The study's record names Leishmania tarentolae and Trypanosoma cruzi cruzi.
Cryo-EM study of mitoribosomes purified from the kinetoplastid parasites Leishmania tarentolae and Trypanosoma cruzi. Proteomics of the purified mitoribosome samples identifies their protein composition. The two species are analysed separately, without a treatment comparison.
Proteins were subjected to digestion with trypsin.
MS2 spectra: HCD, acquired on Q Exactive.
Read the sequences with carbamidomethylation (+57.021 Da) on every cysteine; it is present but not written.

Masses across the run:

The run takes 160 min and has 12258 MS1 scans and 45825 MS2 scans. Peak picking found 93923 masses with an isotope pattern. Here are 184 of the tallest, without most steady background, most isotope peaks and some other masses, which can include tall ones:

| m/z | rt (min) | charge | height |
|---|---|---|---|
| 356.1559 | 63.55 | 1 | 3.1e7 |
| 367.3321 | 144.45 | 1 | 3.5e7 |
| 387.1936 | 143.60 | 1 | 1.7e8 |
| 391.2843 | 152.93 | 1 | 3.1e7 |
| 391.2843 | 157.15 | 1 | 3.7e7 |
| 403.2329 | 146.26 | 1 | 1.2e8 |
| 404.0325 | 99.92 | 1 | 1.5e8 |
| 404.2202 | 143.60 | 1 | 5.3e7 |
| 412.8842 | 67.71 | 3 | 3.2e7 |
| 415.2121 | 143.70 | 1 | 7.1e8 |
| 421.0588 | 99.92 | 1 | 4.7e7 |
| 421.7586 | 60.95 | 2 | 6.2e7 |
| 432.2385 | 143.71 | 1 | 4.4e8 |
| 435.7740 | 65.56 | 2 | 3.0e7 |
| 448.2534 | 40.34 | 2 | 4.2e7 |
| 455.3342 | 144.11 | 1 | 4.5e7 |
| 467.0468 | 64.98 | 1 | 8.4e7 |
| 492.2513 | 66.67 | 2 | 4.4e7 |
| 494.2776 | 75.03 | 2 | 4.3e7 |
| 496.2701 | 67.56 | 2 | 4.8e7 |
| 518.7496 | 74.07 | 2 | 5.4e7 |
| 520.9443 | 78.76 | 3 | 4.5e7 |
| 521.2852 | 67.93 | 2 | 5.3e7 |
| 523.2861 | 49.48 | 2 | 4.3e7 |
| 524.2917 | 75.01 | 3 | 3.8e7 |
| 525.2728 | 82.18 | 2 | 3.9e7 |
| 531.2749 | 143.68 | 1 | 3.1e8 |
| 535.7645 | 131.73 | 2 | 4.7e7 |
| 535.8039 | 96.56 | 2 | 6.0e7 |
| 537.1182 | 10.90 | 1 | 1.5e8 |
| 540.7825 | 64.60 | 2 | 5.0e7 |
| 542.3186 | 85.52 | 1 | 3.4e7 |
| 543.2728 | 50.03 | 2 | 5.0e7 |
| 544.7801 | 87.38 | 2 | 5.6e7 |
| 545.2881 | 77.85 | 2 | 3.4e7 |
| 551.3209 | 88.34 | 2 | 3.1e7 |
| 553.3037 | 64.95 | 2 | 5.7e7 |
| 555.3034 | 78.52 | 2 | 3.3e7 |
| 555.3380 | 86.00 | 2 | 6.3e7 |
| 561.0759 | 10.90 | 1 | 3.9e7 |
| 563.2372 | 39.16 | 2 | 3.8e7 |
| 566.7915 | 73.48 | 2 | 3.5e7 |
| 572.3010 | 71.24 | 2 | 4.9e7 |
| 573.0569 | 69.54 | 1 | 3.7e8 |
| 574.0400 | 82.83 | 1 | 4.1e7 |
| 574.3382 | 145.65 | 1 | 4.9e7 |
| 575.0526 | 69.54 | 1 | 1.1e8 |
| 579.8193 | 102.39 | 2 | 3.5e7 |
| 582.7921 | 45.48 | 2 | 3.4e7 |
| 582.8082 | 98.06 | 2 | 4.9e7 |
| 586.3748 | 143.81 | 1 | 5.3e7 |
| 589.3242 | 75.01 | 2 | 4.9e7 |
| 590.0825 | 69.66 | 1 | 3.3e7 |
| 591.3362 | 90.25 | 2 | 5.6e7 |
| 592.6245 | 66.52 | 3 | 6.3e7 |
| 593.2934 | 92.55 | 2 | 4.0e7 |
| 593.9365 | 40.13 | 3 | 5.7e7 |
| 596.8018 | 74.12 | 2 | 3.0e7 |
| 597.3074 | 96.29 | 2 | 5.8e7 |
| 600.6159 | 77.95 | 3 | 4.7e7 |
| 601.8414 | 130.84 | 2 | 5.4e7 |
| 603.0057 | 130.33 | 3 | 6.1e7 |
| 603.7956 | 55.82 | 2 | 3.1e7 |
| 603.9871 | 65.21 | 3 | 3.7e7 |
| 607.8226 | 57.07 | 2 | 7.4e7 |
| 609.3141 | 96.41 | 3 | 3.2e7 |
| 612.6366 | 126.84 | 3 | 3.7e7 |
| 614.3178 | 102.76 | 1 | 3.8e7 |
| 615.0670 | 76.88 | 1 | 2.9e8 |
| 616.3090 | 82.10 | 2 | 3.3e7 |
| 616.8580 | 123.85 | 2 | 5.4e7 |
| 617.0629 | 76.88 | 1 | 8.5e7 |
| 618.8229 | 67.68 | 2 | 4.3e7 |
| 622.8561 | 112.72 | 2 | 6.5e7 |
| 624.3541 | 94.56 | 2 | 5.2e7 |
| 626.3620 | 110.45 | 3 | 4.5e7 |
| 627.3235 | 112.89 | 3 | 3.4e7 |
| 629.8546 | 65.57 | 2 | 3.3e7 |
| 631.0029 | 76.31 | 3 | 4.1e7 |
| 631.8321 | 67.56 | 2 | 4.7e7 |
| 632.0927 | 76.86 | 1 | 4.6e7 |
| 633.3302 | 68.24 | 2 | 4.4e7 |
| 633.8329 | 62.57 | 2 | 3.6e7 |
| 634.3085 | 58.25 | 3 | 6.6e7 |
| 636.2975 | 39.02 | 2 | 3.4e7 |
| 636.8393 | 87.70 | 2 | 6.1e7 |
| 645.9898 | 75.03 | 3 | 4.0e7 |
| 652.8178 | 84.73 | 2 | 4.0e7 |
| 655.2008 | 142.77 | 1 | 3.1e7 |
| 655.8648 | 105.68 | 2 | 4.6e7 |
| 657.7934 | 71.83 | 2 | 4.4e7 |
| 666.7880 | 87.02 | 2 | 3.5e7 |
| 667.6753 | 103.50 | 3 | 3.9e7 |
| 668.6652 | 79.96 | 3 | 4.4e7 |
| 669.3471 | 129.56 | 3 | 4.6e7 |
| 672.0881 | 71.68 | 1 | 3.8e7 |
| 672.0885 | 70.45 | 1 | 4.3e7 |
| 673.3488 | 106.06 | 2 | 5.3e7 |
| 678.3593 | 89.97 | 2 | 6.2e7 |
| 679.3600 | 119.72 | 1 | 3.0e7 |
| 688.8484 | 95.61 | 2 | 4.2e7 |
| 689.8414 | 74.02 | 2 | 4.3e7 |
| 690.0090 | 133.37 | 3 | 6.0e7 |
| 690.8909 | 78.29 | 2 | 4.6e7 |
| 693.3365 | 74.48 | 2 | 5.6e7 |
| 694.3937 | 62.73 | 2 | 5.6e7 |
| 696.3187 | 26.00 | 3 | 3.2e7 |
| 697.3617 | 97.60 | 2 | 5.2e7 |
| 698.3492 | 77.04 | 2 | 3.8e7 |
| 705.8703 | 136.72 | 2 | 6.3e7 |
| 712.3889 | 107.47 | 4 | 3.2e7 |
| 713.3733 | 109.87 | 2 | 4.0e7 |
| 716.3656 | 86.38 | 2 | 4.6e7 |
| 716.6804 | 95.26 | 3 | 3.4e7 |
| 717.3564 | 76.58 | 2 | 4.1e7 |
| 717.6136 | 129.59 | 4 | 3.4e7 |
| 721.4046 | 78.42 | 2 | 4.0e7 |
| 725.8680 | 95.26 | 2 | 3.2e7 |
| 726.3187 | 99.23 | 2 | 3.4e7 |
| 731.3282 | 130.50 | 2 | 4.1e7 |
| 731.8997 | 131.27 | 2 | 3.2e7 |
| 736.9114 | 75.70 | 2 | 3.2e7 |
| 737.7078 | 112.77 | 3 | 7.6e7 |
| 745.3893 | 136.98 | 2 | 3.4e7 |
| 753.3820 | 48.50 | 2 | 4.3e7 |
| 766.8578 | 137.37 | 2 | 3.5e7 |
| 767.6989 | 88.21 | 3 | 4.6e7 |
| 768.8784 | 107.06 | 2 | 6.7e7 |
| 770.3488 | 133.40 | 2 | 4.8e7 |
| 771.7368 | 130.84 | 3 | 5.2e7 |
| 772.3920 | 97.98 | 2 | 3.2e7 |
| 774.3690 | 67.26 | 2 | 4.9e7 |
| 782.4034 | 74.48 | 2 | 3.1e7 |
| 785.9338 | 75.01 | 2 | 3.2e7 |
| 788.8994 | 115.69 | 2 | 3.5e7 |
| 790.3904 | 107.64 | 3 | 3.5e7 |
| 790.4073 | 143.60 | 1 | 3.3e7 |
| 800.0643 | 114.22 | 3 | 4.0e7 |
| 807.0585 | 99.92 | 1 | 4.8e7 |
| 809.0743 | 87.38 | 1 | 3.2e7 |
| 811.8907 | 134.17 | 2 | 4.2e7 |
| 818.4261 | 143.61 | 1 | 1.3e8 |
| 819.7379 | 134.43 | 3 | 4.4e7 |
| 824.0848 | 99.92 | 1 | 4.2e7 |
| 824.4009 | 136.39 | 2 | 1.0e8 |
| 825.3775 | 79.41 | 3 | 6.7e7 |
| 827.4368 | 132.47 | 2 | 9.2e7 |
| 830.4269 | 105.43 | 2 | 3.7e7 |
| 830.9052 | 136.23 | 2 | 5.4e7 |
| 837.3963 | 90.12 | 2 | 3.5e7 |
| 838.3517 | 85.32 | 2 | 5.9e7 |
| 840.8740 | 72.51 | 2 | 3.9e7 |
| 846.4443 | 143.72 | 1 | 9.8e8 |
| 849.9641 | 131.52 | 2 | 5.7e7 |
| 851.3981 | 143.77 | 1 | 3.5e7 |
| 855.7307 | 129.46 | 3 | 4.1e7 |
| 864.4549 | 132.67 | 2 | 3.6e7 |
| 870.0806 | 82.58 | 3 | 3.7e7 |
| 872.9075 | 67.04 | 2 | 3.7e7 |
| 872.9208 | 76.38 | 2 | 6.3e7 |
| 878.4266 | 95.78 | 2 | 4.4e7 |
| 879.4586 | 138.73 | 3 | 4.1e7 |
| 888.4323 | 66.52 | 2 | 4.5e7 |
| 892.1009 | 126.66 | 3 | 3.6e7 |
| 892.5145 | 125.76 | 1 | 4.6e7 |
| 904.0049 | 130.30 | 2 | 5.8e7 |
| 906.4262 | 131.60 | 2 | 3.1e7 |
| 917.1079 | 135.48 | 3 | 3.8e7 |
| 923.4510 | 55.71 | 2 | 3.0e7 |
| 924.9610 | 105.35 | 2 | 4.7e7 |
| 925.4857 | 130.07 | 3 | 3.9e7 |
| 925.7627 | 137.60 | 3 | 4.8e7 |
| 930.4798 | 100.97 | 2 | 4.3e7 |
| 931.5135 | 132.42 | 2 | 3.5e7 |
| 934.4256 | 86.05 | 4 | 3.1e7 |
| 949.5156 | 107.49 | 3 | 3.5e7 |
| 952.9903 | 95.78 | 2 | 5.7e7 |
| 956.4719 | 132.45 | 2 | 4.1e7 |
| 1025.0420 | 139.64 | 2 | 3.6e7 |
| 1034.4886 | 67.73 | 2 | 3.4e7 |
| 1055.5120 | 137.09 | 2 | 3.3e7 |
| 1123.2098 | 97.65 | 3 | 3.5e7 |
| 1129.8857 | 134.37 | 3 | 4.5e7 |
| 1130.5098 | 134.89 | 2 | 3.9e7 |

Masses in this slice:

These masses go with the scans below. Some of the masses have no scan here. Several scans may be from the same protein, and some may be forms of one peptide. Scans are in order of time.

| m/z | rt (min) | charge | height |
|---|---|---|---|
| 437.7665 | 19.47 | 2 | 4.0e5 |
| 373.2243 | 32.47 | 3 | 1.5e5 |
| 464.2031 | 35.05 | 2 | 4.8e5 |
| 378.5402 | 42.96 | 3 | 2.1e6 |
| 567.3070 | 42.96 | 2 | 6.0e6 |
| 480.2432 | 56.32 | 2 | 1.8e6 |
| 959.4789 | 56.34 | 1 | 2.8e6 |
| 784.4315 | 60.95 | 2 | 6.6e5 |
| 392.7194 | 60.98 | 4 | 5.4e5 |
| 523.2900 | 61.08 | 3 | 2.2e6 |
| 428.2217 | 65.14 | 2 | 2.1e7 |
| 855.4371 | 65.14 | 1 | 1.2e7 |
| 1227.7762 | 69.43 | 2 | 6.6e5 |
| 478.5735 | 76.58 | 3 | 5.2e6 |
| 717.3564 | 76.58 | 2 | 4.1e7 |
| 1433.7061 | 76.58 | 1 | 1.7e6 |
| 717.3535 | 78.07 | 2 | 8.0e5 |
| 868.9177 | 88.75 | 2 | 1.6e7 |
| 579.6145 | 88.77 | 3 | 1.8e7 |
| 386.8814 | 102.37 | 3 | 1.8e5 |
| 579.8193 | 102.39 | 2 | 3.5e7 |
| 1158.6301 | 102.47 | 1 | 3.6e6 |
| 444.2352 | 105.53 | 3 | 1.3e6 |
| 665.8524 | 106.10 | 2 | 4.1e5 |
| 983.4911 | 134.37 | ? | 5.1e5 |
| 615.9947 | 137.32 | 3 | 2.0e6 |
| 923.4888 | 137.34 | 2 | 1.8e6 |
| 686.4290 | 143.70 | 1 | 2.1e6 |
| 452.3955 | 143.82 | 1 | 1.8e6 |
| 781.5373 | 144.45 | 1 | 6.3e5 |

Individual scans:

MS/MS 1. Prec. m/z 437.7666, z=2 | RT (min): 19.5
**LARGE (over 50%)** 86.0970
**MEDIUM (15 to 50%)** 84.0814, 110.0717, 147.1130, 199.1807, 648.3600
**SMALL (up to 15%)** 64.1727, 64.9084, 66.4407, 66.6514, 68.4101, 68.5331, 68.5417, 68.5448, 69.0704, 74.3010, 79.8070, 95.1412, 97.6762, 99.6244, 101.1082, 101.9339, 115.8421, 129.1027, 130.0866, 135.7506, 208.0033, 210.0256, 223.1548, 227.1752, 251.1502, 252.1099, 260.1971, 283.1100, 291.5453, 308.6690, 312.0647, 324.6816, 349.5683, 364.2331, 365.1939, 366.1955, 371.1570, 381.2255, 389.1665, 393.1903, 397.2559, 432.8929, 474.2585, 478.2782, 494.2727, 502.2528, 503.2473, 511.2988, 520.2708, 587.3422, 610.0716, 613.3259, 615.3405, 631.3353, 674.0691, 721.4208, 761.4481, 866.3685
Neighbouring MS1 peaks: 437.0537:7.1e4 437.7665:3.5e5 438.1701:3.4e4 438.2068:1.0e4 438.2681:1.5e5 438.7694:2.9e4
Fragment matches: imm(K-NH3) at 84.0814; imm(L/I) at 86.0970; imm(K) at 101.1082; imm(H) at 110.0717; y1-H2O at 129.1027; y1-NH3 at 130.0866; y1 at 147.1130; a2 at 199.1807; internal IH-CO at 223.1548; b2 at 227.1752; internal IH at 251.1502; internal HN at 252.1099; y2 at 260.1971; y5²⁺ at 324.6816; b3 at 364.2331; internal IHN at 365.1939; y6²⁺ at 381.2255; internal HNH at 389.1665; y3 at 397.2559; b4 at 478.2782; y4-NH3 at 494.2727; internal IHNH at 502.2528; y4 at 511.2988; a5 at 587.3422; b5 at 615.3405; y5-NH3 at 631.3353; y5 at 648.3600; y6 at 761.4481
ID: LIHNHLK
Reliability: high, 99%
Not ruled out: none in contention
Protein: Uncharacterized protein (LtaPh_0302100, A0A640K950)

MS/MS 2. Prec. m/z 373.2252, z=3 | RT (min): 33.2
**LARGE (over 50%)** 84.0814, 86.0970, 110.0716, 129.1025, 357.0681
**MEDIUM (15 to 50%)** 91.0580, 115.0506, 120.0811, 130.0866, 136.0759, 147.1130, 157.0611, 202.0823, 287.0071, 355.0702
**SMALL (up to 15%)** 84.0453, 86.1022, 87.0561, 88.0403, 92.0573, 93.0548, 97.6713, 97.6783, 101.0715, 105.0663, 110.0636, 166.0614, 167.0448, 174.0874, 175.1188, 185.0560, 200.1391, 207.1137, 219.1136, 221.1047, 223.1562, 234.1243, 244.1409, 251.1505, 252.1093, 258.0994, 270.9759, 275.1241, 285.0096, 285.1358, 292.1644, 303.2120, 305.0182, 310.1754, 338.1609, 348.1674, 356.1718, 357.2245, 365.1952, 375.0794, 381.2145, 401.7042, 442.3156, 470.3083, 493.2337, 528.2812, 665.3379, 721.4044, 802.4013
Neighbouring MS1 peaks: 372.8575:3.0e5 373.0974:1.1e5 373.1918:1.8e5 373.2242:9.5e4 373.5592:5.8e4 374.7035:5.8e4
Compared with scan 1, this peptide measures about 243.14 Da heavier. The peaks in common include that scan's y1. Shifted by that mass: scan 1's b2 to 470.3083 (b4 here), b4 to 721.4044 (b6 here).
Fragment matches: imm(K-NH3) at 84.0814; imm(L/I) at 86.0970; imm(N) at 87.0561; imm(H) at 110.0716; y1-H2O at 129.1025; y1-NH3 at 130.0866; y1 at 147.1130; b2 at 244.1409; b3 at 357.2245; internal IHN at 365.1952; a4 at 442.3156; b4 at 470.3083; b6 at 721.4044
ID: SRLIHNHLK
Reliability: high, 99%
Not ruled out: none in contention
Protein: Uncharacterized protein (LtaPh_0302100, A0A640K950)
Further peaks fit a co-eluting peptide: SNIHHFAYK (3+, m/z 372.86): b2 at 202.0823; y2 at 310.1754; y3 at 381.2145; y4 at 528.2812; y5 at 665.3379; y6 at 802.4013

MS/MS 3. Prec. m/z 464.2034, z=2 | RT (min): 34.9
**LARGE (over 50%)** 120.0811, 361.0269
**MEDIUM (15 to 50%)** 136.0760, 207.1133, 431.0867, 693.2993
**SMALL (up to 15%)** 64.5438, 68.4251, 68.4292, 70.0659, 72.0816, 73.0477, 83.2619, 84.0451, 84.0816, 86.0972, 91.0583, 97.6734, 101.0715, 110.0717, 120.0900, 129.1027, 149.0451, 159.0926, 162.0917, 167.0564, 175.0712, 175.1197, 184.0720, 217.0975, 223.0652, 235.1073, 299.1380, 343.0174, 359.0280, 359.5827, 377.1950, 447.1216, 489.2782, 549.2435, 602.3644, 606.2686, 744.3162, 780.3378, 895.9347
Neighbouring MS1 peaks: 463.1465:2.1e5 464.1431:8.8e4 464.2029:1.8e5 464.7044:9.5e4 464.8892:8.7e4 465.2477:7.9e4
Fragment matches: imm(F) at 120.0811; internal SS at 175.0712; y1 at 175.1197; a2 at 207.1133; b2-H2O at 217.0975; b2 at 235.1073; y3 at 377.1950; y5 at 549.2435; y6 at 606.2686; y7 at 693.2993; y8 at 780.3378
ID: FSSGGDAMR
Reliability: high, 99%
Not ruled out: none in contention
Protein: Uncharacterized protein (LtaPh_0302100, A0A640K950)

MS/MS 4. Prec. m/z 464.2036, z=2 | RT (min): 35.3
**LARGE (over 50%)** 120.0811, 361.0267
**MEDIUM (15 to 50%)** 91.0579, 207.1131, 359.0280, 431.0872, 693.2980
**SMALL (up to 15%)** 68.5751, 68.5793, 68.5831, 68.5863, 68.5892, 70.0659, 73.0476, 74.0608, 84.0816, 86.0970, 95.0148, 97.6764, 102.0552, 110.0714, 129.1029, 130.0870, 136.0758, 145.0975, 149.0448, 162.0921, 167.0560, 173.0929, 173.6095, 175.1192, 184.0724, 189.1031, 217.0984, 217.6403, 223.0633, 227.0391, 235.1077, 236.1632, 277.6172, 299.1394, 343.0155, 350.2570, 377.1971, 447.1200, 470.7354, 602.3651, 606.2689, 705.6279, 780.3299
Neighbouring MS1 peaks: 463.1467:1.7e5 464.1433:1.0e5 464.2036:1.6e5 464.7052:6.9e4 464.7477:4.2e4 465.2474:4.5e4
The same precursor as scan 3 and at about the same time. The peaks in common include scan 3's b2, y1, y3, y6, y7 and y8.
Fragment matches: imm(F) at 120.0811; y1 at 175.1192; a2 at 207.1131; b2-H2O at 217.0984; b2 at 235.1077; y3 at 377.1971; y6 at 606.2689; y7 at 693.2980; y8 at 780.3299
ID: FSSGGDAMR
Reliability: fairly high, 95%
Not ruled out: none in contention
Protein: Uncharacterized protein (LtaPh_0302100, A0A640K950)

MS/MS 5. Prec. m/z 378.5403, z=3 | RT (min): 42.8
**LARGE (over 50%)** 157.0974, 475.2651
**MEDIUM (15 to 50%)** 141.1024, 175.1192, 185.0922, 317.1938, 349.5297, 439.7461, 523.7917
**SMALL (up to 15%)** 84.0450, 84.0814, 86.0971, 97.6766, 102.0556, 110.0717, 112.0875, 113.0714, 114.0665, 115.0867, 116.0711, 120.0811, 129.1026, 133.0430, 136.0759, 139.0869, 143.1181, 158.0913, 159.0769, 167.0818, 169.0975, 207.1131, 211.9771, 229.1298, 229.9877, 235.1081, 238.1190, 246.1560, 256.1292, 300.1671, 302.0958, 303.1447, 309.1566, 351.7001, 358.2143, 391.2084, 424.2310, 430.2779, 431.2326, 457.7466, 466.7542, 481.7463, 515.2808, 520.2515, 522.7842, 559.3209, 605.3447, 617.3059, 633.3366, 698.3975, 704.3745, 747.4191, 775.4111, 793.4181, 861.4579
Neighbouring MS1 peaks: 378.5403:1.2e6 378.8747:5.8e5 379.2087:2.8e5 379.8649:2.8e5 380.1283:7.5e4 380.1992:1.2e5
Fragment matches: imm(E-H2O) at 84.0450; imm(L/I) at 86.0971; imm(E) at 102.0556; imm(R-NH3) at 112.0875; imm(Y) at 136.0759; internal PA-CO at 141.1024; a2 at 157.0974; y1-NH3 at 158.0913; b2-H2O at 167.0818; internal PA at 169.0975; y1 at 175.1192; b2 at 185.0922; internal AY-CO at 207.1131; y2-NH3 at 229.1298; internal AY at 235.1081; b3-H2O at 238.1190; y2 at 246.1560; b3 at 256.1292; y3-NH3 at 300.1671; y3 at 317.1938; y9³⁺ at 349.5297; y6²⁺ at 358.2143; internal AYR at 391.2084; y4 at 430.2779; y7-NH3²⁺ at 431.2326; y7²⁺ at 439.7461; y8-NH3²⁺ at 466.7542; y8²⁺ at 475.2651; y9-NH3²⁺ at 515.2808; internal AYRE at 520.2515; y9²⁺ at 523.7917; y5 at 559.3209; internal PAYRE at 617.3059; y6-NH3 at 698.3975; y7-NH3 at 861.4579
ID: SPAYREIAAR
Reliability: high, 99%
Not ruled out: none in contention
Protein: Uncharacterized protein (LtaPh_0302100, A0A640K950)

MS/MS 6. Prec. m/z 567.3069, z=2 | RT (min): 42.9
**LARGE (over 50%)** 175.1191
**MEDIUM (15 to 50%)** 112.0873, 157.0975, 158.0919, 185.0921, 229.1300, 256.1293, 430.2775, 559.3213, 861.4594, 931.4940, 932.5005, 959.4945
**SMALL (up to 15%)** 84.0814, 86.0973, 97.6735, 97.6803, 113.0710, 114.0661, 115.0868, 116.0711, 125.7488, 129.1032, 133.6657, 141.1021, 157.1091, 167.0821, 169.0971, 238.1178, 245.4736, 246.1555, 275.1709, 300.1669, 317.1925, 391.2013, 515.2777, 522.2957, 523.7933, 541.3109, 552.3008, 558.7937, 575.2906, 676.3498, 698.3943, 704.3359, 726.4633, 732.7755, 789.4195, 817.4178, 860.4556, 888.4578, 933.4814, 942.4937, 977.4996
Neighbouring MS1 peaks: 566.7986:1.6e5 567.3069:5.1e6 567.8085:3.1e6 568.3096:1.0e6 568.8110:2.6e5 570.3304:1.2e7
Same neutral mass as scan 5, in a different charge state and at about the same time. The peaks in common include scan 5's b2, b3, y1, y2, y3, y4, y5 and y9²⁺.
Fragment matches: imm(L/I) at 86.0973; imm(R-NH3) at 112.0873; internal PA-CO at 141.1021; a2 at 157.0975; y1-H2O at 157.1091; y1-NH3 at 158.0919; b2-H2O at 167.0821; internal PA at 169.0971; y1 at 175.1191; b2 at 185.0921; y2-NH3 at 229.1300; b3-H2O at 238.1178; y2 at 246.1555; b3 at 256.1293; y3-NH3 at 300.1669; y3 at 317.1925; y4 at 430.2775; y9-NH3²⁺ at 515.2777; y9²⁺ at 523.7933; y5-H2O at 541.3109; parent-NH3²⁺ at 558.7937; y5 at 559.3213; b5 at 575.2906; y6-NH3 at 698.3943; b6 at 704.3359; b7 at 817.4178; y7-NH3 at 861.4594; b8 at 888.4578; a9 at 931.4940; y8-NH3 at 932.5005; b9 at 959.4945
ID: SPAYREIAAR
Reliability: high, 99%
Not ruled out: none in contention
Protein: Uncharacterized protein (LtaPh_0302100, A0A640K950)

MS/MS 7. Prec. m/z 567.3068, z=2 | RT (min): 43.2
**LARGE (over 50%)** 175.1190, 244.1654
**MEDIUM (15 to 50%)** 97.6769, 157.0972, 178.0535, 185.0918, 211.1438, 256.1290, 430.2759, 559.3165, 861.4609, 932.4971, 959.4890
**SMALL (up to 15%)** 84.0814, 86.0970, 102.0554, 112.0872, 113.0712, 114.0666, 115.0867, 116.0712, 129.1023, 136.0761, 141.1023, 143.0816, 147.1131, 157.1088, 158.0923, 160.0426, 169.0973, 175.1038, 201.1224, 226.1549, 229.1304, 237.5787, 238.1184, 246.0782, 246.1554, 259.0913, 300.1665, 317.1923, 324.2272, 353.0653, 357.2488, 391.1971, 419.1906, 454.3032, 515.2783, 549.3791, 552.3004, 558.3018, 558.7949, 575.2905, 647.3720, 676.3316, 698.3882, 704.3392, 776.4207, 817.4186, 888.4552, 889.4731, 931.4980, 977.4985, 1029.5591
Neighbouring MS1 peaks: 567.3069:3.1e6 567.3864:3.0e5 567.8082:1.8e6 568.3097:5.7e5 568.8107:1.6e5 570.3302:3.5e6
The same neutral mass as scan 5, at another charge and at about the same time. Shared peaks include that scan's b2, b3, y1, y2, y3, y4 and y5.
Fragment matches: imm(L/I) at 86.0970; imm(E) at 102.0554; imm(R-NH3) at 112.0872; internal AA-CO at 115.0867; imm(Y) at 136.0761; internal PA-CO at 141.1023; internal AA at 143.0816; a2 at 157.0972; y1-H2O at 157.1088; y1-NH3 at 158.0923; internal PA at 169.0973; y1 at 175.1190; b2 at 185.0918; y2-NH3 at 229.1304; b3-H2O at 238.1184; y2 at 246.1554; b3 at 256.1290; y3-NH3 at 300.1665; y3 at 317.1923; a4 at 391.1971; b4 at 419.1906; y4 at 430.2759; y9-NH3²⁺ at 515.2783; parent-H2O²⁺ at 558.3018; parent-NH3²⁺ at 558.7949; y5 at 559.3165; b5 at 575.2905; y6-NH3 at 698.3882; b6 at 704.3392; b7 at 817.4186; y7-NH3 at 861.4609; b8 at 888.4552; y8-H2O at 931.4980; y8-NH3 at 932.4971; b9 at 959.4890
ID: SPAYREIAAR
Reliability: high, 99%
Not ruled out: none in contention
Protein: Uncharacterized protein (LtaPh_0302100, A0A640K950)

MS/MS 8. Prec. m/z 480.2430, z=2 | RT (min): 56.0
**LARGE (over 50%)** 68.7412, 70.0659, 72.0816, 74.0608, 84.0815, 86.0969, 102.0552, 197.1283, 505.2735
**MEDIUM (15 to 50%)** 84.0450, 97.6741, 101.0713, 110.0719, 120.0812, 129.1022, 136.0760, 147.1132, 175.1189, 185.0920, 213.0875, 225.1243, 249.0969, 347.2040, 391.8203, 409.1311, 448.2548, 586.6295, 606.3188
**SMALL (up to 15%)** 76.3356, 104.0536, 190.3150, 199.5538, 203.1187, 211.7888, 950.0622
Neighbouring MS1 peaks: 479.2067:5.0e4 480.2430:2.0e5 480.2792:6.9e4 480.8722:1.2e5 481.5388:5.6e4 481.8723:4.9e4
Fragment matches: imm(T) at 74.0608; a1 at 84.0450; imm(L/I) at 86.0969; imm(Q) at 101.0713; imm(E) at 102.0552; y1 at 175.1189; a2 at 197.1283; b2 at 225.1243; y3 at 347.2040; y4 at 448.2548; y5 at 505.2735; y6 at 606.3188
ID: (pyro)-QLETGTATR
Reliability: high, 99%
Not ruled out: none in contention
Protein: Uncharacterized protein (LtaPh_0302100, A0A640K950)

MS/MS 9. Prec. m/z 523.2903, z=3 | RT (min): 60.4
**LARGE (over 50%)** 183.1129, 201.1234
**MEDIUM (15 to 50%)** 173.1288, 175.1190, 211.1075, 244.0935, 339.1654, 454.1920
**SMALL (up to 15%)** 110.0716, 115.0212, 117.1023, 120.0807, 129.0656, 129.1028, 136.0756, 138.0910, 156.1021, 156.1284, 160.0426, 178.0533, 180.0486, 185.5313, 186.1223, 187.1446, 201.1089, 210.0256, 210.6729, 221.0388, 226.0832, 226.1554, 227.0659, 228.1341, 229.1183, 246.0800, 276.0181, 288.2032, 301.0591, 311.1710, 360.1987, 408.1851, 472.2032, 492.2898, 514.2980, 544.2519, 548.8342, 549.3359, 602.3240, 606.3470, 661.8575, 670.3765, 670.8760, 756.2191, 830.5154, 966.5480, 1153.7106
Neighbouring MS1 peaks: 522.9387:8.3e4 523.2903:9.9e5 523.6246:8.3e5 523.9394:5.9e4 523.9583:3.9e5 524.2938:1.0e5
Fragment matches: y1 at 175.1190; a2 at 201.1234; b2-H2O at 211.1075; internal PK at 226.1554; internal VQ at 228.1341; b2 at 229.1183; internal QD at 244.0935; b3-H2O at 339.1654; y3 at 360.1987; b4-H2O at 454.1920; b4 at 472.2032; y8²⁺ at 492.2898; y9²⁺ at 548.8342; y9²⁺ iso1 at 549.3359; y5 at 602.3240; y10²⁺ at 606.3470; y11-NH3²⁺ at 661.8575; y11²⁺ at 670.3765; y11²⁺ iso1 at 670.8760
ID: EVQDIPKRLEGQR
Reliability: high, 99%
Not ruled out: none in contention
Protein: Uncharacterized protein (LtaPh_0302100, A0A640K950)

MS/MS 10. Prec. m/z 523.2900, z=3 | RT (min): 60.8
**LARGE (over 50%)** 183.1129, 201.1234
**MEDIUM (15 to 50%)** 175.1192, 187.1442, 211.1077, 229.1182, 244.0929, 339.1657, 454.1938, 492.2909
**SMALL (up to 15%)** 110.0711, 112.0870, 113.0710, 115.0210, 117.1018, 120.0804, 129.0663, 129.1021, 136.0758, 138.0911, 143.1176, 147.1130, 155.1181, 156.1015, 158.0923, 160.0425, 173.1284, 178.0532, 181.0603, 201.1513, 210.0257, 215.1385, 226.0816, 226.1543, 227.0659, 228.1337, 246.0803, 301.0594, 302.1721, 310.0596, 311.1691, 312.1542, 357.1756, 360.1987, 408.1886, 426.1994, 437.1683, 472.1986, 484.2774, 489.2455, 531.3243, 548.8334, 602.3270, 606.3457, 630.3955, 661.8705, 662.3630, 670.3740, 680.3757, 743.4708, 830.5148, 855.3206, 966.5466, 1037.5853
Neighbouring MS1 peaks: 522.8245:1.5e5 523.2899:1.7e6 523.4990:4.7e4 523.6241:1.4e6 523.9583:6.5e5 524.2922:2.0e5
The same precursor as scan 9 and at about the same time. Recurring here: that scan's b4, y1, y3, y5, y8²⁺, y9²⁺, y10²⁺ and y11²⁺.
Fragment matches: imm(R-NH3) at 112.0870; y1-NH3 at 158.0923; y1 at 175.1192; a2 at 201.1234; b2-H2O at 211.1077; internal PK at 226.1543; internal VQ at 228.1337; b2 at 229.1182; internal QD at 244.0929; b3-H2O at 339.1657; b3 at 357.1756; y3 at 360.1987; b4-H2O at 454.1938; b4 at 472.1986; y4 at 489.2455; y8²⁺ at 492.2909; y9²⁺ at 548.8334; y5 at 602.3270; y10²⁺ at 606.3457; y11-NH3²⁺ at 661.8705; y11²⁺ at 670.3740; b8 at 966.5466
ID: EVQDIPKRLEGQR
Reliability: high, 99%
Not ruled out: none in contention
Protein: Uncharacterized protein (LtaPh_0302100, A0A640K950)

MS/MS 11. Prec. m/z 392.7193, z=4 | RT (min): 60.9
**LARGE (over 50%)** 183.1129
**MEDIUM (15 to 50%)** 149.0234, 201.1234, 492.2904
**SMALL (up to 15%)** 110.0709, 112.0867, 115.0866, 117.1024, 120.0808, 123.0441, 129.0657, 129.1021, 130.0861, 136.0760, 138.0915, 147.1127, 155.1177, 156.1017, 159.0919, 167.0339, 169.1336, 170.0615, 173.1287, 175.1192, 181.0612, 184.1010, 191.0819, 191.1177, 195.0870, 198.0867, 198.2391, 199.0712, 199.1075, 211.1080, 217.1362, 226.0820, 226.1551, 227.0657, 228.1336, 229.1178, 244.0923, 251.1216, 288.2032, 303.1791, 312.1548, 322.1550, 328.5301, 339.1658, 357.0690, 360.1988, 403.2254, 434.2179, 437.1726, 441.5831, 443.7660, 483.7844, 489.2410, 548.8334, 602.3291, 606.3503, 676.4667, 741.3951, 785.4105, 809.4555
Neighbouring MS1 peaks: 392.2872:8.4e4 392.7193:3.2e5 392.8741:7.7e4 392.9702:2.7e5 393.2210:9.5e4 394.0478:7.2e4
Same neutral mass as scan 10, at another charge and at about the same time. The peaks in common include scan 10's b2, y1, y3, y4, y5, y8²⁺, y9²⁺ and y10²⁺.
Fragment matches: imm(R-NH3) at 112.0867; y1 at 175.1192; a2 at 201.1234; b2-H2O at 211.1080; b2 at 229.1178; y2 at 303.1791; y8³⁺ at 328.5301; b3-H2O at 339.1658; y3 at 360.1988; y7²⁺ at 443.7660; y8-NH3²⁺ at 483.7844; y4 at 489.2410; y8²⁺ at 492.2904; y9²⁺ at 548.8334; y5 at 602.3291; y10²⁺ at 606.3503; y6-NH3 at 741.3951
ID: EVQDIPKRLEGQR
Reliability: high, 99%
Not ruled out: none in contention
Protein: Uncharacterized protein (LtaPh_0302100, A0A640K950)

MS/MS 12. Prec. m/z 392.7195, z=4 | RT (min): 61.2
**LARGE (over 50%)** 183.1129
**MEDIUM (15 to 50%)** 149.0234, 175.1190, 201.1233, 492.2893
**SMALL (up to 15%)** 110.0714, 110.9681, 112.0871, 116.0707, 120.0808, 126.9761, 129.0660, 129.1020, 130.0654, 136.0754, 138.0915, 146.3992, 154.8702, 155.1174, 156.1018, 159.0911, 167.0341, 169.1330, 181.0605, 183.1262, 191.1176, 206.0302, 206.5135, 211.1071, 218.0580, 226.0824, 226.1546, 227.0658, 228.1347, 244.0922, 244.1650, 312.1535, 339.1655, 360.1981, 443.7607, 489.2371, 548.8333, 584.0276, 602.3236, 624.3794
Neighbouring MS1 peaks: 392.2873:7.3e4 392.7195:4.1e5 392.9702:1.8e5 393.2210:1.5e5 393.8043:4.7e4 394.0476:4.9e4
The same neutral mass as scan 9, in a different charge state. The peaks in common include that scan's y1, y3, y5, y8²⁺ and y9²⁺.
Fragment matches: imm(R-NH3) at 112.0871; y1 at 175.1190; a2 at 201.1233; b2-H2O at 211.1071; b3-H2O at 339.1655; y3 at 360.1981; y7²⁺ at 443.7607; y4 at 489.2371; y8²⁺ at 492.2893; y9²⁺ at 548.8333; y5 at 602.3236; internal PKRLE at 624.3794
ID: EVQDIPKRLEGQR
Reliability: high, 99%
Not ruled out: none in contention
Protein: Uncharacterized protein (LtaPh_0302100, A0A640K950)

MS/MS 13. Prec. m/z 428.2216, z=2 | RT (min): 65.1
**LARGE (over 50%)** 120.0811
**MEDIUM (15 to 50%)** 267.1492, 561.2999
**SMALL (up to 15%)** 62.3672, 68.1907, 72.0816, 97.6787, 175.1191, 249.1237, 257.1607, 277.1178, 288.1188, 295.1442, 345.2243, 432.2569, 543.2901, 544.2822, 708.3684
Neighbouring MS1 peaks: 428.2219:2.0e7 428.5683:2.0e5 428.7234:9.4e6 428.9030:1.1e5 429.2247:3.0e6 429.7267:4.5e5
Fragment matches: imm(V) at 72.0816; imm(F) at 120.0811; y1 at 175.1191; internal FE-CO at 249.1237; y2-NH3 at 257.1607; a2 at 267.1492; internal FE at 277.1178; internal ESA at 288.1188; b2 at 295.1442; y3 at 345.2243; y4 at 432.2569; y5-H2O at 543.2901; y5 at 561.2999; y6 at 708.3684
ID: FFESAVR
Reliability: high, 99%
Not ruled out: none in contention
Protein: Uncharacterized protein (LtaPh_0302100, A0A640K950)

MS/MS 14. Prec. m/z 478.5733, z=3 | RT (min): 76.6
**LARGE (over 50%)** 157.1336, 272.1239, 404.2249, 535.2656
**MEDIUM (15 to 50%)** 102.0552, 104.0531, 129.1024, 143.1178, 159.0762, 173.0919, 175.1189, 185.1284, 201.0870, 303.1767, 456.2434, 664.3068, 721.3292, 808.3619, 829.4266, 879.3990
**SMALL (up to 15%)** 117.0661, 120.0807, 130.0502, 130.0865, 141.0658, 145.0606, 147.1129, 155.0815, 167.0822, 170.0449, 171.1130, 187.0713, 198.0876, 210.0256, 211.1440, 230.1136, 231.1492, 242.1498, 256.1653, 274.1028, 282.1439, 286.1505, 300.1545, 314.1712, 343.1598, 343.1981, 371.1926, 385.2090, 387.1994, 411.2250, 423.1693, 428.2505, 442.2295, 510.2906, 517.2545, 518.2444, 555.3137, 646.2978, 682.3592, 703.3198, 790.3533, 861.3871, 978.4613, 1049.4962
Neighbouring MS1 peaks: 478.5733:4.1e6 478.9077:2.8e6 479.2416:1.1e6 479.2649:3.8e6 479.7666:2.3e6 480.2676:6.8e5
Fragment matches: imm(E) at 102.0552; imm(M) at 104.0531; internal SG-CO at 117.0661; internal AS-H2O at 141.0658; internal AV-CO at 143.1178; internal SG at 145.0606; a2 at 157.1336; internal AS at 159.0762; internal AV at 171.1130; internal AE-CO at 173.0919; y1 at 175.1189; b2 at 185.1284; internal GE at 187.0713; internal AE at 201.0870; internal TQ at 230.1136; internal AVA at 242.1498; b3 at 256.1653; internal AEA at 272.1239; internal SGE at 274.1028; internal EAV-H2O at 282.1439; y2-NH3 at 286.1505; internal EAV at 300.1545; y2 at 303.1767; internal LAE at 314.1712; internal AEAV at 371.1926; b4 at 385.2090; y3-NH3 at 387.1994; y3 at 404.2249; a5 at 428.2505; b5 at 456.2434; y4-H2O at 517.2545; y4 at 535.2656; b6 at 555.3137; y5-H2O at 646.2978; y5 at 664.3068; y6-H2O at 703.3198; y6 at 721.3292; y7-H2O at 790.3533; y7 at 808.3619; y8-H2O at 861.3871; y8 at 879.3990; y9 at 978.4613; y10 at 1049.4962
ID: ALAEAVASGEMTQR
Reliability: high, 99%
Not ruled out: none in contention
Protein: Uncharacterized protein (LtaPh_0302100, A0A640K950)

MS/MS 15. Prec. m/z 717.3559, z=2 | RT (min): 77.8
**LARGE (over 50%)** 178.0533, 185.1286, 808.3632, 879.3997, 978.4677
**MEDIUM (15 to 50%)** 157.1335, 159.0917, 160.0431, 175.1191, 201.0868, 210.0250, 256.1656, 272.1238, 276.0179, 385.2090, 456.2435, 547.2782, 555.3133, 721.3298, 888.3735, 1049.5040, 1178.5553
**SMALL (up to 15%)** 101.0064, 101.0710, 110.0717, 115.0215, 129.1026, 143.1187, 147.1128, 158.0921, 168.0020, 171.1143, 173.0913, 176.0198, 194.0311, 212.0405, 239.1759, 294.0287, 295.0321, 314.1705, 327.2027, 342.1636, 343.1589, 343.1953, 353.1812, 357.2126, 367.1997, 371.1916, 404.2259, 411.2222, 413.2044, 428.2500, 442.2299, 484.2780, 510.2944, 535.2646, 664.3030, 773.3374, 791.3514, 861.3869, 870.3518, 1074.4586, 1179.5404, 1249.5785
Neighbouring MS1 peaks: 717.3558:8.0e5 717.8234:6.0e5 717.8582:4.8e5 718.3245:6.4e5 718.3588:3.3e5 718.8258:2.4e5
The same neutral mass as scan 14, in a different charge state. Recurring here: that scan's y3, y4, y5, y6, y7, y8, y9 and y10.
Fragment matches: imm(Q) at 101.0710; internal AV-CO at 143.1187; a2 at 157.1335; y1-NH3 at 158.0921; internal AV at 171.1143; internal AE-CO at 173.0913; y1 at 175.1191; b2 at 185.1286; internal AE at 201.0868; b3 at 256.1656; internal AEA at 272.1238; internal LAE at 314.1705; a4 at 357.2126; b4-H2O at 367.1997; internal AEAV at 371.1916; b4 at 385.2090; y3 at 404.2259; a5 at 428.2500; b5 at 456.2435; y4 at 535.2646; b6 at 555.3133; y5 at 664.3030; y6 at 721.3298; y7 at 808.3632; y8-H2O at 861.3869; y8 at 879.3997; y9 at 978.4677; y10 at 1049.5040; y11 at 1178.5553; y12 at 1249.5785
ID: ALAEAVASGEMTQR
Reliability: high, 99%
Not ruled out: none in contention
Protein: Uncharacterized protein (LtaPh_0302100, A0A640K950)
Further peaks fit a co-eluting peptide: ETQREEDWWR (2+, m/z 717.82): y3 at 547.2782; b6 at 773.3374; y5 at 791.3514; b7 at 888.3735

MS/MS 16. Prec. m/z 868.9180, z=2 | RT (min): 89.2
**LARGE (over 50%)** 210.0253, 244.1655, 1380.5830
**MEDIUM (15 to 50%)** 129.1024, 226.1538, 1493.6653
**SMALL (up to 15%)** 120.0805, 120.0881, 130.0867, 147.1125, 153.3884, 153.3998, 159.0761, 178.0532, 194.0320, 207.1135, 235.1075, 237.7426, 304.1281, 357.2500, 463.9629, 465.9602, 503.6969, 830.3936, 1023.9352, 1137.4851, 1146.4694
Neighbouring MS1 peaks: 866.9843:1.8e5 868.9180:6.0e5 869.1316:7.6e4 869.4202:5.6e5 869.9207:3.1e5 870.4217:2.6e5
Fragment matches: imm(F) at 120.0805; y1-H2O at 129.1024; y1-NH3 at 130.0867; y1 at 147.1125; a2 at 207.1135; y2-H2O at 226.1538; b2 at 235.1075; y2 at 244.1655; b3-H2O at 304.1281; y3 at 357.2500; b13 at 1380.5830; b14 at 1493.6653
ID: FSSGGDAMREVQDIPK
Reliability: fairly high, 90%
Not ruled out: none in contention
Protein: Uncharacterized protein (LtaPh_0302100, A0A640K950)

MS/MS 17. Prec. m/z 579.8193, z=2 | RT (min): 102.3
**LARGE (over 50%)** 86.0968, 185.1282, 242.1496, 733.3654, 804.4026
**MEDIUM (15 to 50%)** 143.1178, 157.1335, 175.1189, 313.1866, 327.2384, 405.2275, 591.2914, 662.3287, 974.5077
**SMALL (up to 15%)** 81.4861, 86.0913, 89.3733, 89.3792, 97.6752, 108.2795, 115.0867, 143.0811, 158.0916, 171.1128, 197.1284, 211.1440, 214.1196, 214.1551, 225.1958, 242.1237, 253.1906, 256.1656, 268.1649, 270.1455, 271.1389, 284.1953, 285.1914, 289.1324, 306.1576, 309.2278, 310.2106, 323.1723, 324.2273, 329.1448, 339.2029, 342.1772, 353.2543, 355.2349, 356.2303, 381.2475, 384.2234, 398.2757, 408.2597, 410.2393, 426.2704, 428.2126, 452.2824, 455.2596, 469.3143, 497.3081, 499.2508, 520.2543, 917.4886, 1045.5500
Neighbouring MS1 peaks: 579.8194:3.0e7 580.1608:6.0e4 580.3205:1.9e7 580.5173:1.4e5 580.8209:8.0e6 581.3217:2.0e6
Fragment matches: imm(L/I) at 86.0968; internal AA-CO at 115.0867; internal AA at 143.0811; internal GL-CO at 143.1178; a2 at 157.1335; y1-NH3 at 158.0916; internal GL at 171.1128; y1 at 175.1189; b2 at 185.1282; internal AAA at 214.1196; a3 at 214.1551; b3 at 242.1496; internal LAA at 256.1656; y2-NH3 at 289.1324; y2 at 306.1576; internal AGLA at 313.1866; a4 at 327.2384; internal AAAD at 329.1448; b4 at 355.2349; a5 at 398.2757; y3 at 405.2275; b5-H2O at 408.2597; b5 at 426.2704; a6 at 469.3143; b6 at 497.3081; y4 at 520.2543; y5 at 591.2914; y6 at 662.3287; y7 at 733.3654; y8 at 804.4026; y9 at 917.4886; y10 at 974.5077; y11 at 1045.5500
ID: LAGLAAAADVMR
Reliability: high, 99%
Not ruled out: none in contention
Protein: Uncharacterized protein (LtaPh_0302100, A0A640K950)

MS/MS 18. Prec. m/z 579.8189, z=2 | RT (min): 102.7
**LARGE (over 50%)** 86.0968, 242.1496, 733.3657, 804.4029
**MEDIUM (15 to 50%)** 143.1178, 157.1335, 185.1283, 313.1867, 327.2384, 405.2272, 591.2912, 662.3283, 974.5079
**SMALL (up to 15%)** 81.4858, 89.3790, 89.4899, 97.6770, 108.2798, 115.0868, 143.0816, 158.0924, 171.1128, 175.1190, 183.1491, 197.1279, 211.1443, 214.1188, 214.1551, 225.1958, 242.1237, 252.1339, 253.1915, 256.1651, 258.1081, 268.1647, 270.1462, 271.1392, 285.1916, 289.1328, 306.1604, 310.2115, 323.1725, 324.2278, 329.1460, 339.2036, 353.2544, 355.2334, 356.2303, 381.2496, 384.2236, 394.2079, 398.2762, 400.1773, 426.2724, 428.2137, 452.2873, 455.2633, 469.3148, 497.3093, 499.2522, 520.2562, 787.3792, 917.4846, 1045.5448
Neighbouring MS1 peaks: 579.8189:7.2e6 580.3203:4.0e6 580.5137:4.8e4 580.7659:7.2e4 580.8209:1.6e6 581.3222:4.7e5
The same precursor as scan 17 and at about the same time. Shared peaks include scan 17's y4, y5, y6, y7, y8, y9, y10 and y11.
Fragment matches: imm(L/I) at 86.0968; internal AA-CO at 115.0868; internal AA at 143.0816; internal GL-CO at 143.1178; a2 at 157.1335; y1-NH3 at 158.0924; internal GL at 171.1128; y1 at 175.1190; b2 at 185.1283; internal AAA at 214.1188; a3 at 214.1551; b3 at 242.1496; internal LAA at 256.1651; internal AAD at 258.1081; y2-NH3 at 289.1328; y2 at 306.1604; internal AGLA at 313.1867; a4 at 327.2384; internal AAAD at 329.1460; b4 at 355.2334; a5 at 398.2762; y3 at 405.2272; b5 at 426.2724; a6 at 469.3148; b6 at 497.3093; y4 at 520.2562; y5 at 591.2912; y6 at 662.3283; y7 at 733.3657; y8-NH3 at 787.3792; y8 at 804.4029; y9 at 917.4846; y10 at 974.5079; y11 at 1045.5448
ID: LAGLAAAADVMR
Reliability: high, 99%
Not ruled out: none in contention
Protein: Uncharacterized protein (LtaPh_0302100, A0A640K950)

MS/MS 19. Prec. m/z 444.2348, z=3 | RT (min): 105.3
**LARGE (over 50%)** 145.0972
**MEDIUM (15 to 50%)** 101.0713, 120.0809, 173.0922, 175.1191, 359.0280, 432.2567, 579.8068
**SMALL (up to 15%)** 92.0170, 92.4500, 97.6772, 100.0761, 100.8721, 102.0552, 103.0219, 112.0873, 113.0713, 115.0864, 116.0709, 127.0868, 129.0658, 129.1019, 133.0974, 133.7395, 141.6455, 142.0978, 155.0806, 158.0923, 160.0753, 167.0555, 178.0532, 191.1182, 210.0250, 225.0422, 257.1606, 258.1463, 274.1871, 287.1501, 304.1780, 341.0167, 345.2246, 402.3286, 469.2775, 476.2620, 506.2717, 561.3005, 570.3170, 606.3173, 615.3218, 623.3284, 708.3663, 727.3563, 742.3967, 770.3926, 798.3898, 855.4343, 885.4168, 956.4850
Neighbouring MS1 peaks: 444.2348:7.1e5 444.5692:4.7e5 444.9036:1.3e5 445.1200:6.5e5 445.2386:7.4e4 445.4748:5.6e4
Against scan 13, the neutral mass is about 475.25 Da heavier. The peaks in common include that scan's y1, y3, y4, y5 and y6. Shifted by that mass: that scan's b2 to 770.3926 (b6 here).
Fragment matches: imm(E) at 102.0552; imm(R-NH3) at 112.0873; imm(F) at 120.0809; a2 at 145.0972; b2-H2O at 155.0806; y1-NH3 at 158.0923; b2 at 173.0922; y1 at 175.1191; y2-NH3 at 257.1606; internal SAV at 258.1463; y2 at 274.1871; internal FR at 304.1780; y3 at 345.2246; y4 at 432.2567; b4 at 476.2620; y8²⁺ at 506.2717; y5 at 561.3005; y9²⁺ at 579.8068; y10-H2O²⁺ at 606.3173; y10²⁺ at 615.3218; b5 at 623.3284; y6 at 708.3663; b6 at 770.3926; y7 at 855.4343
ID: TAFRFFESAVR
Reliability: high, 99%
Not ruled out: none in contention
Protein: Uncharacterized protein (LtaPh_0302100, A0A640K950)

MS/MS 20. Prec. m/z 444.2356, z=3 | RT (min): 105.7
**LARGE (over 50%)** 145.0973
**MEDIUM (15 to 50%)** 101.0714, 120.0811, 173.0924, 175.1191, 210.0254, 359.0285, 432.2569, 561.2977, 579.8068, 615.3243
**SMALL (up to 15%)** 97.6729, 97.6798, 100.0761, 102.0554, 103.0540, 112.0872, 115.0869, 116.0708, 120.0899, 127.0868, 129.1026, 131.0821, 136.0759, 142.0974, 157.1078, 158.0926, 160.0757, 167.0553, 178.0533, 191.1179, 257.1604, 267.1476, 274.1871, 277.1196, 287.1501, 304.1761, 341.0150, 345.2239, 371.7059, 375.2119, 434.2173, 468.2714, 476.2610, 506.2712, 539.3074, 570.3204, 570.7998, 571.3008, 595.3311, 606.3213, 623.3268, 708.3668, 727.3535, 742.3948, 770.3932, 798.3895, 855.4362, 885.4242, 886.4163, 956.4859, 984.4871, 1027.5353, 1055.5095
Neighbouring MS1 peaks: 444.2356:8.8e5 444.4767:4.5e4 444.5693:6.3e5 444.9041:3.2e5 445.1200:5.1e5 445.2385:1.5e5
Same precursor as scan 19 and at about the same time. Recurring here: that scan's y3, y4, y5, y6, y7, y8²⁺, y9²⁺ and y10²⁺.
Fragment matches: imm(E) at 102.0554; imm(R-NH3) at 112.0872; imm(F) at 120.0811; a2 at 145.0973; y1-H2O at 157.1078; y1-NH3 at 158.0926; b2 at 173.0924; y1 at 175.1191; y2-NH3 at 257.1604; y2 at 274.1871; internal FE at 277.1196; internal FR at 304.1761; y3 at 345.2239; internal AFR at 375.2119; y4 at 432.2569; b4 at 476.2610; y8²⁺ at 506.2712; y5 at 561.2977; y9-H2O²⁺ at 570.7998; y9²⁺ at 579.8068; a5 at 595.3311; y10-H2O²⁺ at 606.3213; y10²⁺ at 615.3243; b5 at 623.3268; y6 at 708.3668; b6 at 770.3932; y7 at 855.4362
ID: TAFRFFESAVR
Reliability: high, 99%
Not ruled out: none in contention
Protein: Uncharacterized protein (LtaPh_0302100, A0A640K950)

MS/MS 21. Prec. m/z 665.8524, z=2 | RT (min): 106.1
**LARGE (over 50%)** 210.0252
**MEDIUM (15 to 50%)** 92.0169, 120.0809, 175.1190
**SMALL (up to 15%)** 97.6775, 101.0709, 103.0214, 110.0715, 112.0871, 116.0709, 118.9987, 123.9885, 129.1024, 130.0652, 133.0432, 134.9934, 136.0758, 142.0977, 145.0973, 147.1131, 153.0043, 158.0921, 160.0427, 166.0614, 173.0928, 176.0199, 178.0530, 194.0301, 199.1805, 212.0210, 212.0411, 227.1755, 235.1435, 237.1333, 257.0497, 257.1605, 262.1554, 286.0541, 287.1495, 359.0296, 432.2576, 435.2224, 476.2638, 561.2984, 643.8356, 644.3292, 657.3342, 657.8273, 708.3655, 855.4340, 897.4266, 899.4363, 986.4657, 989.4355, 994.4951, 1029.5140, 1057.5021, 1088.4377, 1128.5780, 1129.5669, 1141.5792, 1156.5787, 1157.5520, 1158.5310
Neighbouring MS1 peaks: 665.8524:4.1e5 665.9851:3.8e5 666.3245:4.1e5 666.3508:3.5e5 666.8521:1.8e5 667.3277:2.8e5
The same neutral mass as scan 20, at another charge and at about the same time. Recurring here: scan 20's b2, b4, y1, y4, y5, y6 and y7.
Fragment matches: imm(R-NH3) at 112.0871; imm(F) at 120.0809; a2 at 145.0973; y1-NH3 at 158.0921; b2 at 173.0928; y1 at 175.1190; y2-NH3 at 257.1605; y4 at 432.2576; b4 at 476.2638; y5 at 561.2984; parent-NH3²⁺ at 657.3342; y6 at 708.3655; y7 at 855.4340; b7 at 899.4363; b8 at 986.4657; y8-NH3 at 994.4951; a9 at 1029.5140; b9 at 1057.5021; a10 at 1128.5780; y9-NH3 at 1141.5792; b10 at 1156.5787
ID: TAFRFFESAVR
Reliability: high, 99%
Not ruled out: none in contention
Protein: Uncharacterized protein (LtaPh_0302100, A0A640K950)

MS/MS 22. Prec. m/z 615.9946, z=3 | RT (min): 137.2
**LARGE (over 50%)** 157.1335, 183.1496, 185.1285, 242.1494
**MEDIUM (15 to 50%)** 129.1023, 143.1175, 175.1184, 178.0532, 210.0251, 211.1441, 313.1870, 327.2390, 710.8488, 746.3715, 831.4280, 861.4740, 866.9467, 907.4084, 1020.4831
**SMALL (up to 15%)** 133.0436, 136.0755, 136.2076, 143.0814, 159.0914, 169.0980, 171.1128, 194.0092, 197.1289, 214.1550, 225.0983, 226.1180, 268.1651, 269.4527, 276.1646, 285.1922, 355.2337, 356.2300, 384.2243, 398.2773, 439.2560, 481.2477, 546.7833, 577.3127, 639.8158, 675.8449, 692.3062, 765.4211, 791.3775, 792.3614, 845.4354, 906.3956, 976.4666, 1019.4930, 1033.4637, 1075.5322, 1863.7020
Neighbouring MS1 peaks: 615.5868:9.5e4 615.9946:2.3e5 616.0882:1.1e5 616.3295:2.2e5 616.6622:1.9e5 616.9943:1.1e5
Compared with scan 17, the neutral mass is about 687.34 Da heavier. Recurring here: that scan's b2, b3, b4 and y1.
Fragment matches: internal AA at 143.0814; internal GL-CO at 143.1175; a2 at 157.1335; internal GL at 171.1128; y1 at 175.1184; b2 at 185.1285; a3 at 214.1550; b3 at 242.1494; y2 at 276.1646; internal AGLA at 313.1870; a4 at 327.2390; b4 at 355.2337; y9²⁺ at 546.7833; y5 at 577.3127; y11²⁺ at 639.8158; y13²⁺ at 710.8488; y14²⁺ at 746.3715; y16²⁺ at 831.4280; y7-NH3 at 845.4354; y17²⁺ at 866.9467; y8-NH3 at 976.4666; y9-NH3 at 1075.5322
ID: LAGLAAAADVMREMGLTR
Reliability: high, 99%
Not ruled out: none in contention
Protein: Uncharacterized protein (LtaPh_0302100, A0A640K950)

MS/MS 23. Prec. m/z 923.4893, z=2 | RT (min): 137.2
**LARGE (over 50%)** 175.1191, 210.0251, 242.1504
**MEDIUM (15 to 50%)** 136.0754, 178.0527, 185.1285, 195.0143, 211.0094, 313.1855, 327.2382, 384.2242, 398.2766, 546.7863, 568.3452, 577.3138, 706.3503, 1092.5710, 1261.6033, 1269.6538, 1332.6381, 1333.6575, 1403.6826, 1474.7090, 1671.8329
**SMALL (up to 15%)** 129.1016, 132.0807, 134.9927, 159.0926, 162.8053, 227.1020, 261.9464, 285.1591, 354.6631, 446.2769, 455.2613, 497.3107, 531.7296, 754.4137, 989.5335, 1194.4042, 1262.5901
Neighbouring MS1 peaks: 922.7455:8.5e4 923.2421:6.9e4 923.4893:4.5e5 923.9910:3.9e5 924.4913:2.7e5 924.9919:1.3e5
The same neutral mass as scan 22, at another charge and at about the same time. Recurring here: that scan's b2, b3, y1, y5 and y9²⁺.
Fragment matches: y1 at 175.1191; b2 at 185.1285; b3 at 242.1504; internal AGLA at 313.1855; y4 at 446.2769; b6 at 497.3107; y9²⁺ at 546.7863; b7 at 568.3452; y5 at 577.3138; y6 at 706.3503; b9 at 754.4137; y9 at 1092.5710; y11-NH3 at 1261.6033; b13 at 1269.6538; y12-NH3 at 1332.6381; y13-NH3 at 1403.6826; y14-NH3 at 1474.7090; b17 at 1671.8329
ID: LAGLAAAADVMREMGLTR
Reliability: high, 99%
Not ruled out: none in contention
Protein: Uncharacterized protein (LtaPh_0302100, A0A640K950)

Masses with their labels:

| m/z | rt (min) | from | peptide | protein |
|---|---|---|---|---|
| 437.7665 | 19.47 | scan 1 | LIHNHLK | Uncharacterized protein (A0A640K950) |
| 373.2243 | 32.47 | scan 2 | SRLIHNHLK | Uncharacterized protein (A0A640K950) |
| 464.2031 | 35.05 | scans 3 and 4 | FSSGGDAMR | Uncharacterized protein (A0A640K950) |
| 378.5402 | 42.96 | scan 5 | SPAYREIAAR | Uncharacterized protein (A0A640K950) |
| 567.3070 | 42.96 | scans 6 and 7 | SPAYREIAAR | Uncharacterized protein (A0A640K950) |
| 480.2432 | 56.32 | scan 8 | (pyro)-QLETGTATR | Uncharacterized protein (A0A640K950) |
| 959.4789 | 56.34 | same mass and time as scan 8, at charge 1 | (pyro)-QLETGTATR | Uncharacterized protein (A0A640K950) |
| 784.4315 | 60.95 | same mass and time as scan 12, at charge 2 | EVQDIPKRLEGQR | Uncharacterized protein (A0A640K950) |
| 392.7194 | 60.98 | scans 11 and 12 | EVQDIPKRLEGQR | Uncharacterized protein (A0A640K950) |
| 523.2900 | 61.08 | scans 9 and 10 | EVQDIPKRLEGQR | Uncharacterized protein (A0A640K950) |
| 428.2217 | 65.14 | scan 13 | FFESAVR | Uncharacterized protein (A0A640K950) |
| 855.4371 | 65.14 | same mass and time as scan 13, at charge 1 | FFESAVR | Uncharacterized protein (A0A640K950) |
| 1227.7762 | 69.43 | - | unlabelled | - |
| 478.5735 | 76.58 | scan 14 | ALAEAVASGEMTQR | Uncharacterized protein (A0A640K950) |
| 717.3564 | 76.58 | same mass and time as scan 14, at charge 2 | ALAEAVASGEMTQR | Uncharacterized protein (A0A640K950) |
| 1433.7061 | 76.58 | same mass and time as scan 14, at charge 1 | ALAEAVASGEMTQR | Uncharacterized protein (A0A640K950) |
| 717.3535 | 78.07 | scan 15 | ALAEAVASGEMTQR | Uncharacterized protein (A0A640K950) |
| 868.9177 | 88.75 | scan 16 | FSSGGDAMREVQDIPK | Uncharacterized protein (A0A640K950) |
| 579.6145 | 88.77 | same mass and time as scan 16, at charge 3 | FSSGGDAMREVQDIPK | Uncharacterized protein (A0A640K950) |
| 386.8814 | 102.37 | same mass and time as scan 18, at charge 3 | LAGLAAAADVMR | Uncharacterized protein (A0A640K950) |
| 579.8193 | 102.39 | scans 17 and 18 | LAGLAAAADVMR | Uncharacterized protein (A0A640K950) |
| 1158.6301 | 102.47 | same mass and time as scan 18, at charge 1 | LAGLAAAADVMR | Uncharacterized protein (A0A640K950) |
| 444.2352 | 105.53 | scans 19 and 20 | TAFRFFESAVR | Uncharacterized protein (A0A640K950) |
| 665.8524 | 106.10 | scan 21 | TAFRFFESAVR | Uncharacterized protein (A0A640K950) |
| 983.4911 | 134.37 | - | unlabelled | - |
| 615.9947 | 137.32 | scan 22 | LAGLAAAADVMREMGLTR | Uncharacterized protein (A0A640K950) |
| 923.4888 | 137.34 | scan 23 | LAGLAAAADVMREMGLTR | Uncharacterized protein (A0A640K950) |
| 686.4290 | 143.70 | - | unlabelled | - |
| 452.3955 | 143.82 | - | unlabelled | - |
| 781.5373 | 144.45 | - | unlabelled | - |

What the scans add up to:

- Scans 1, 2, 3, 4, 5, 6, 7, 8, 9, 10, 11, 12, 13, 14, 15, 16, 17, 18, 19, 20, 21, 22 and 23: 12 peptides of Uncharacterized protein (LtaPh_0302100, A0A640K950). These scans cover residues 230-251 and 317-387 of its 486 residues.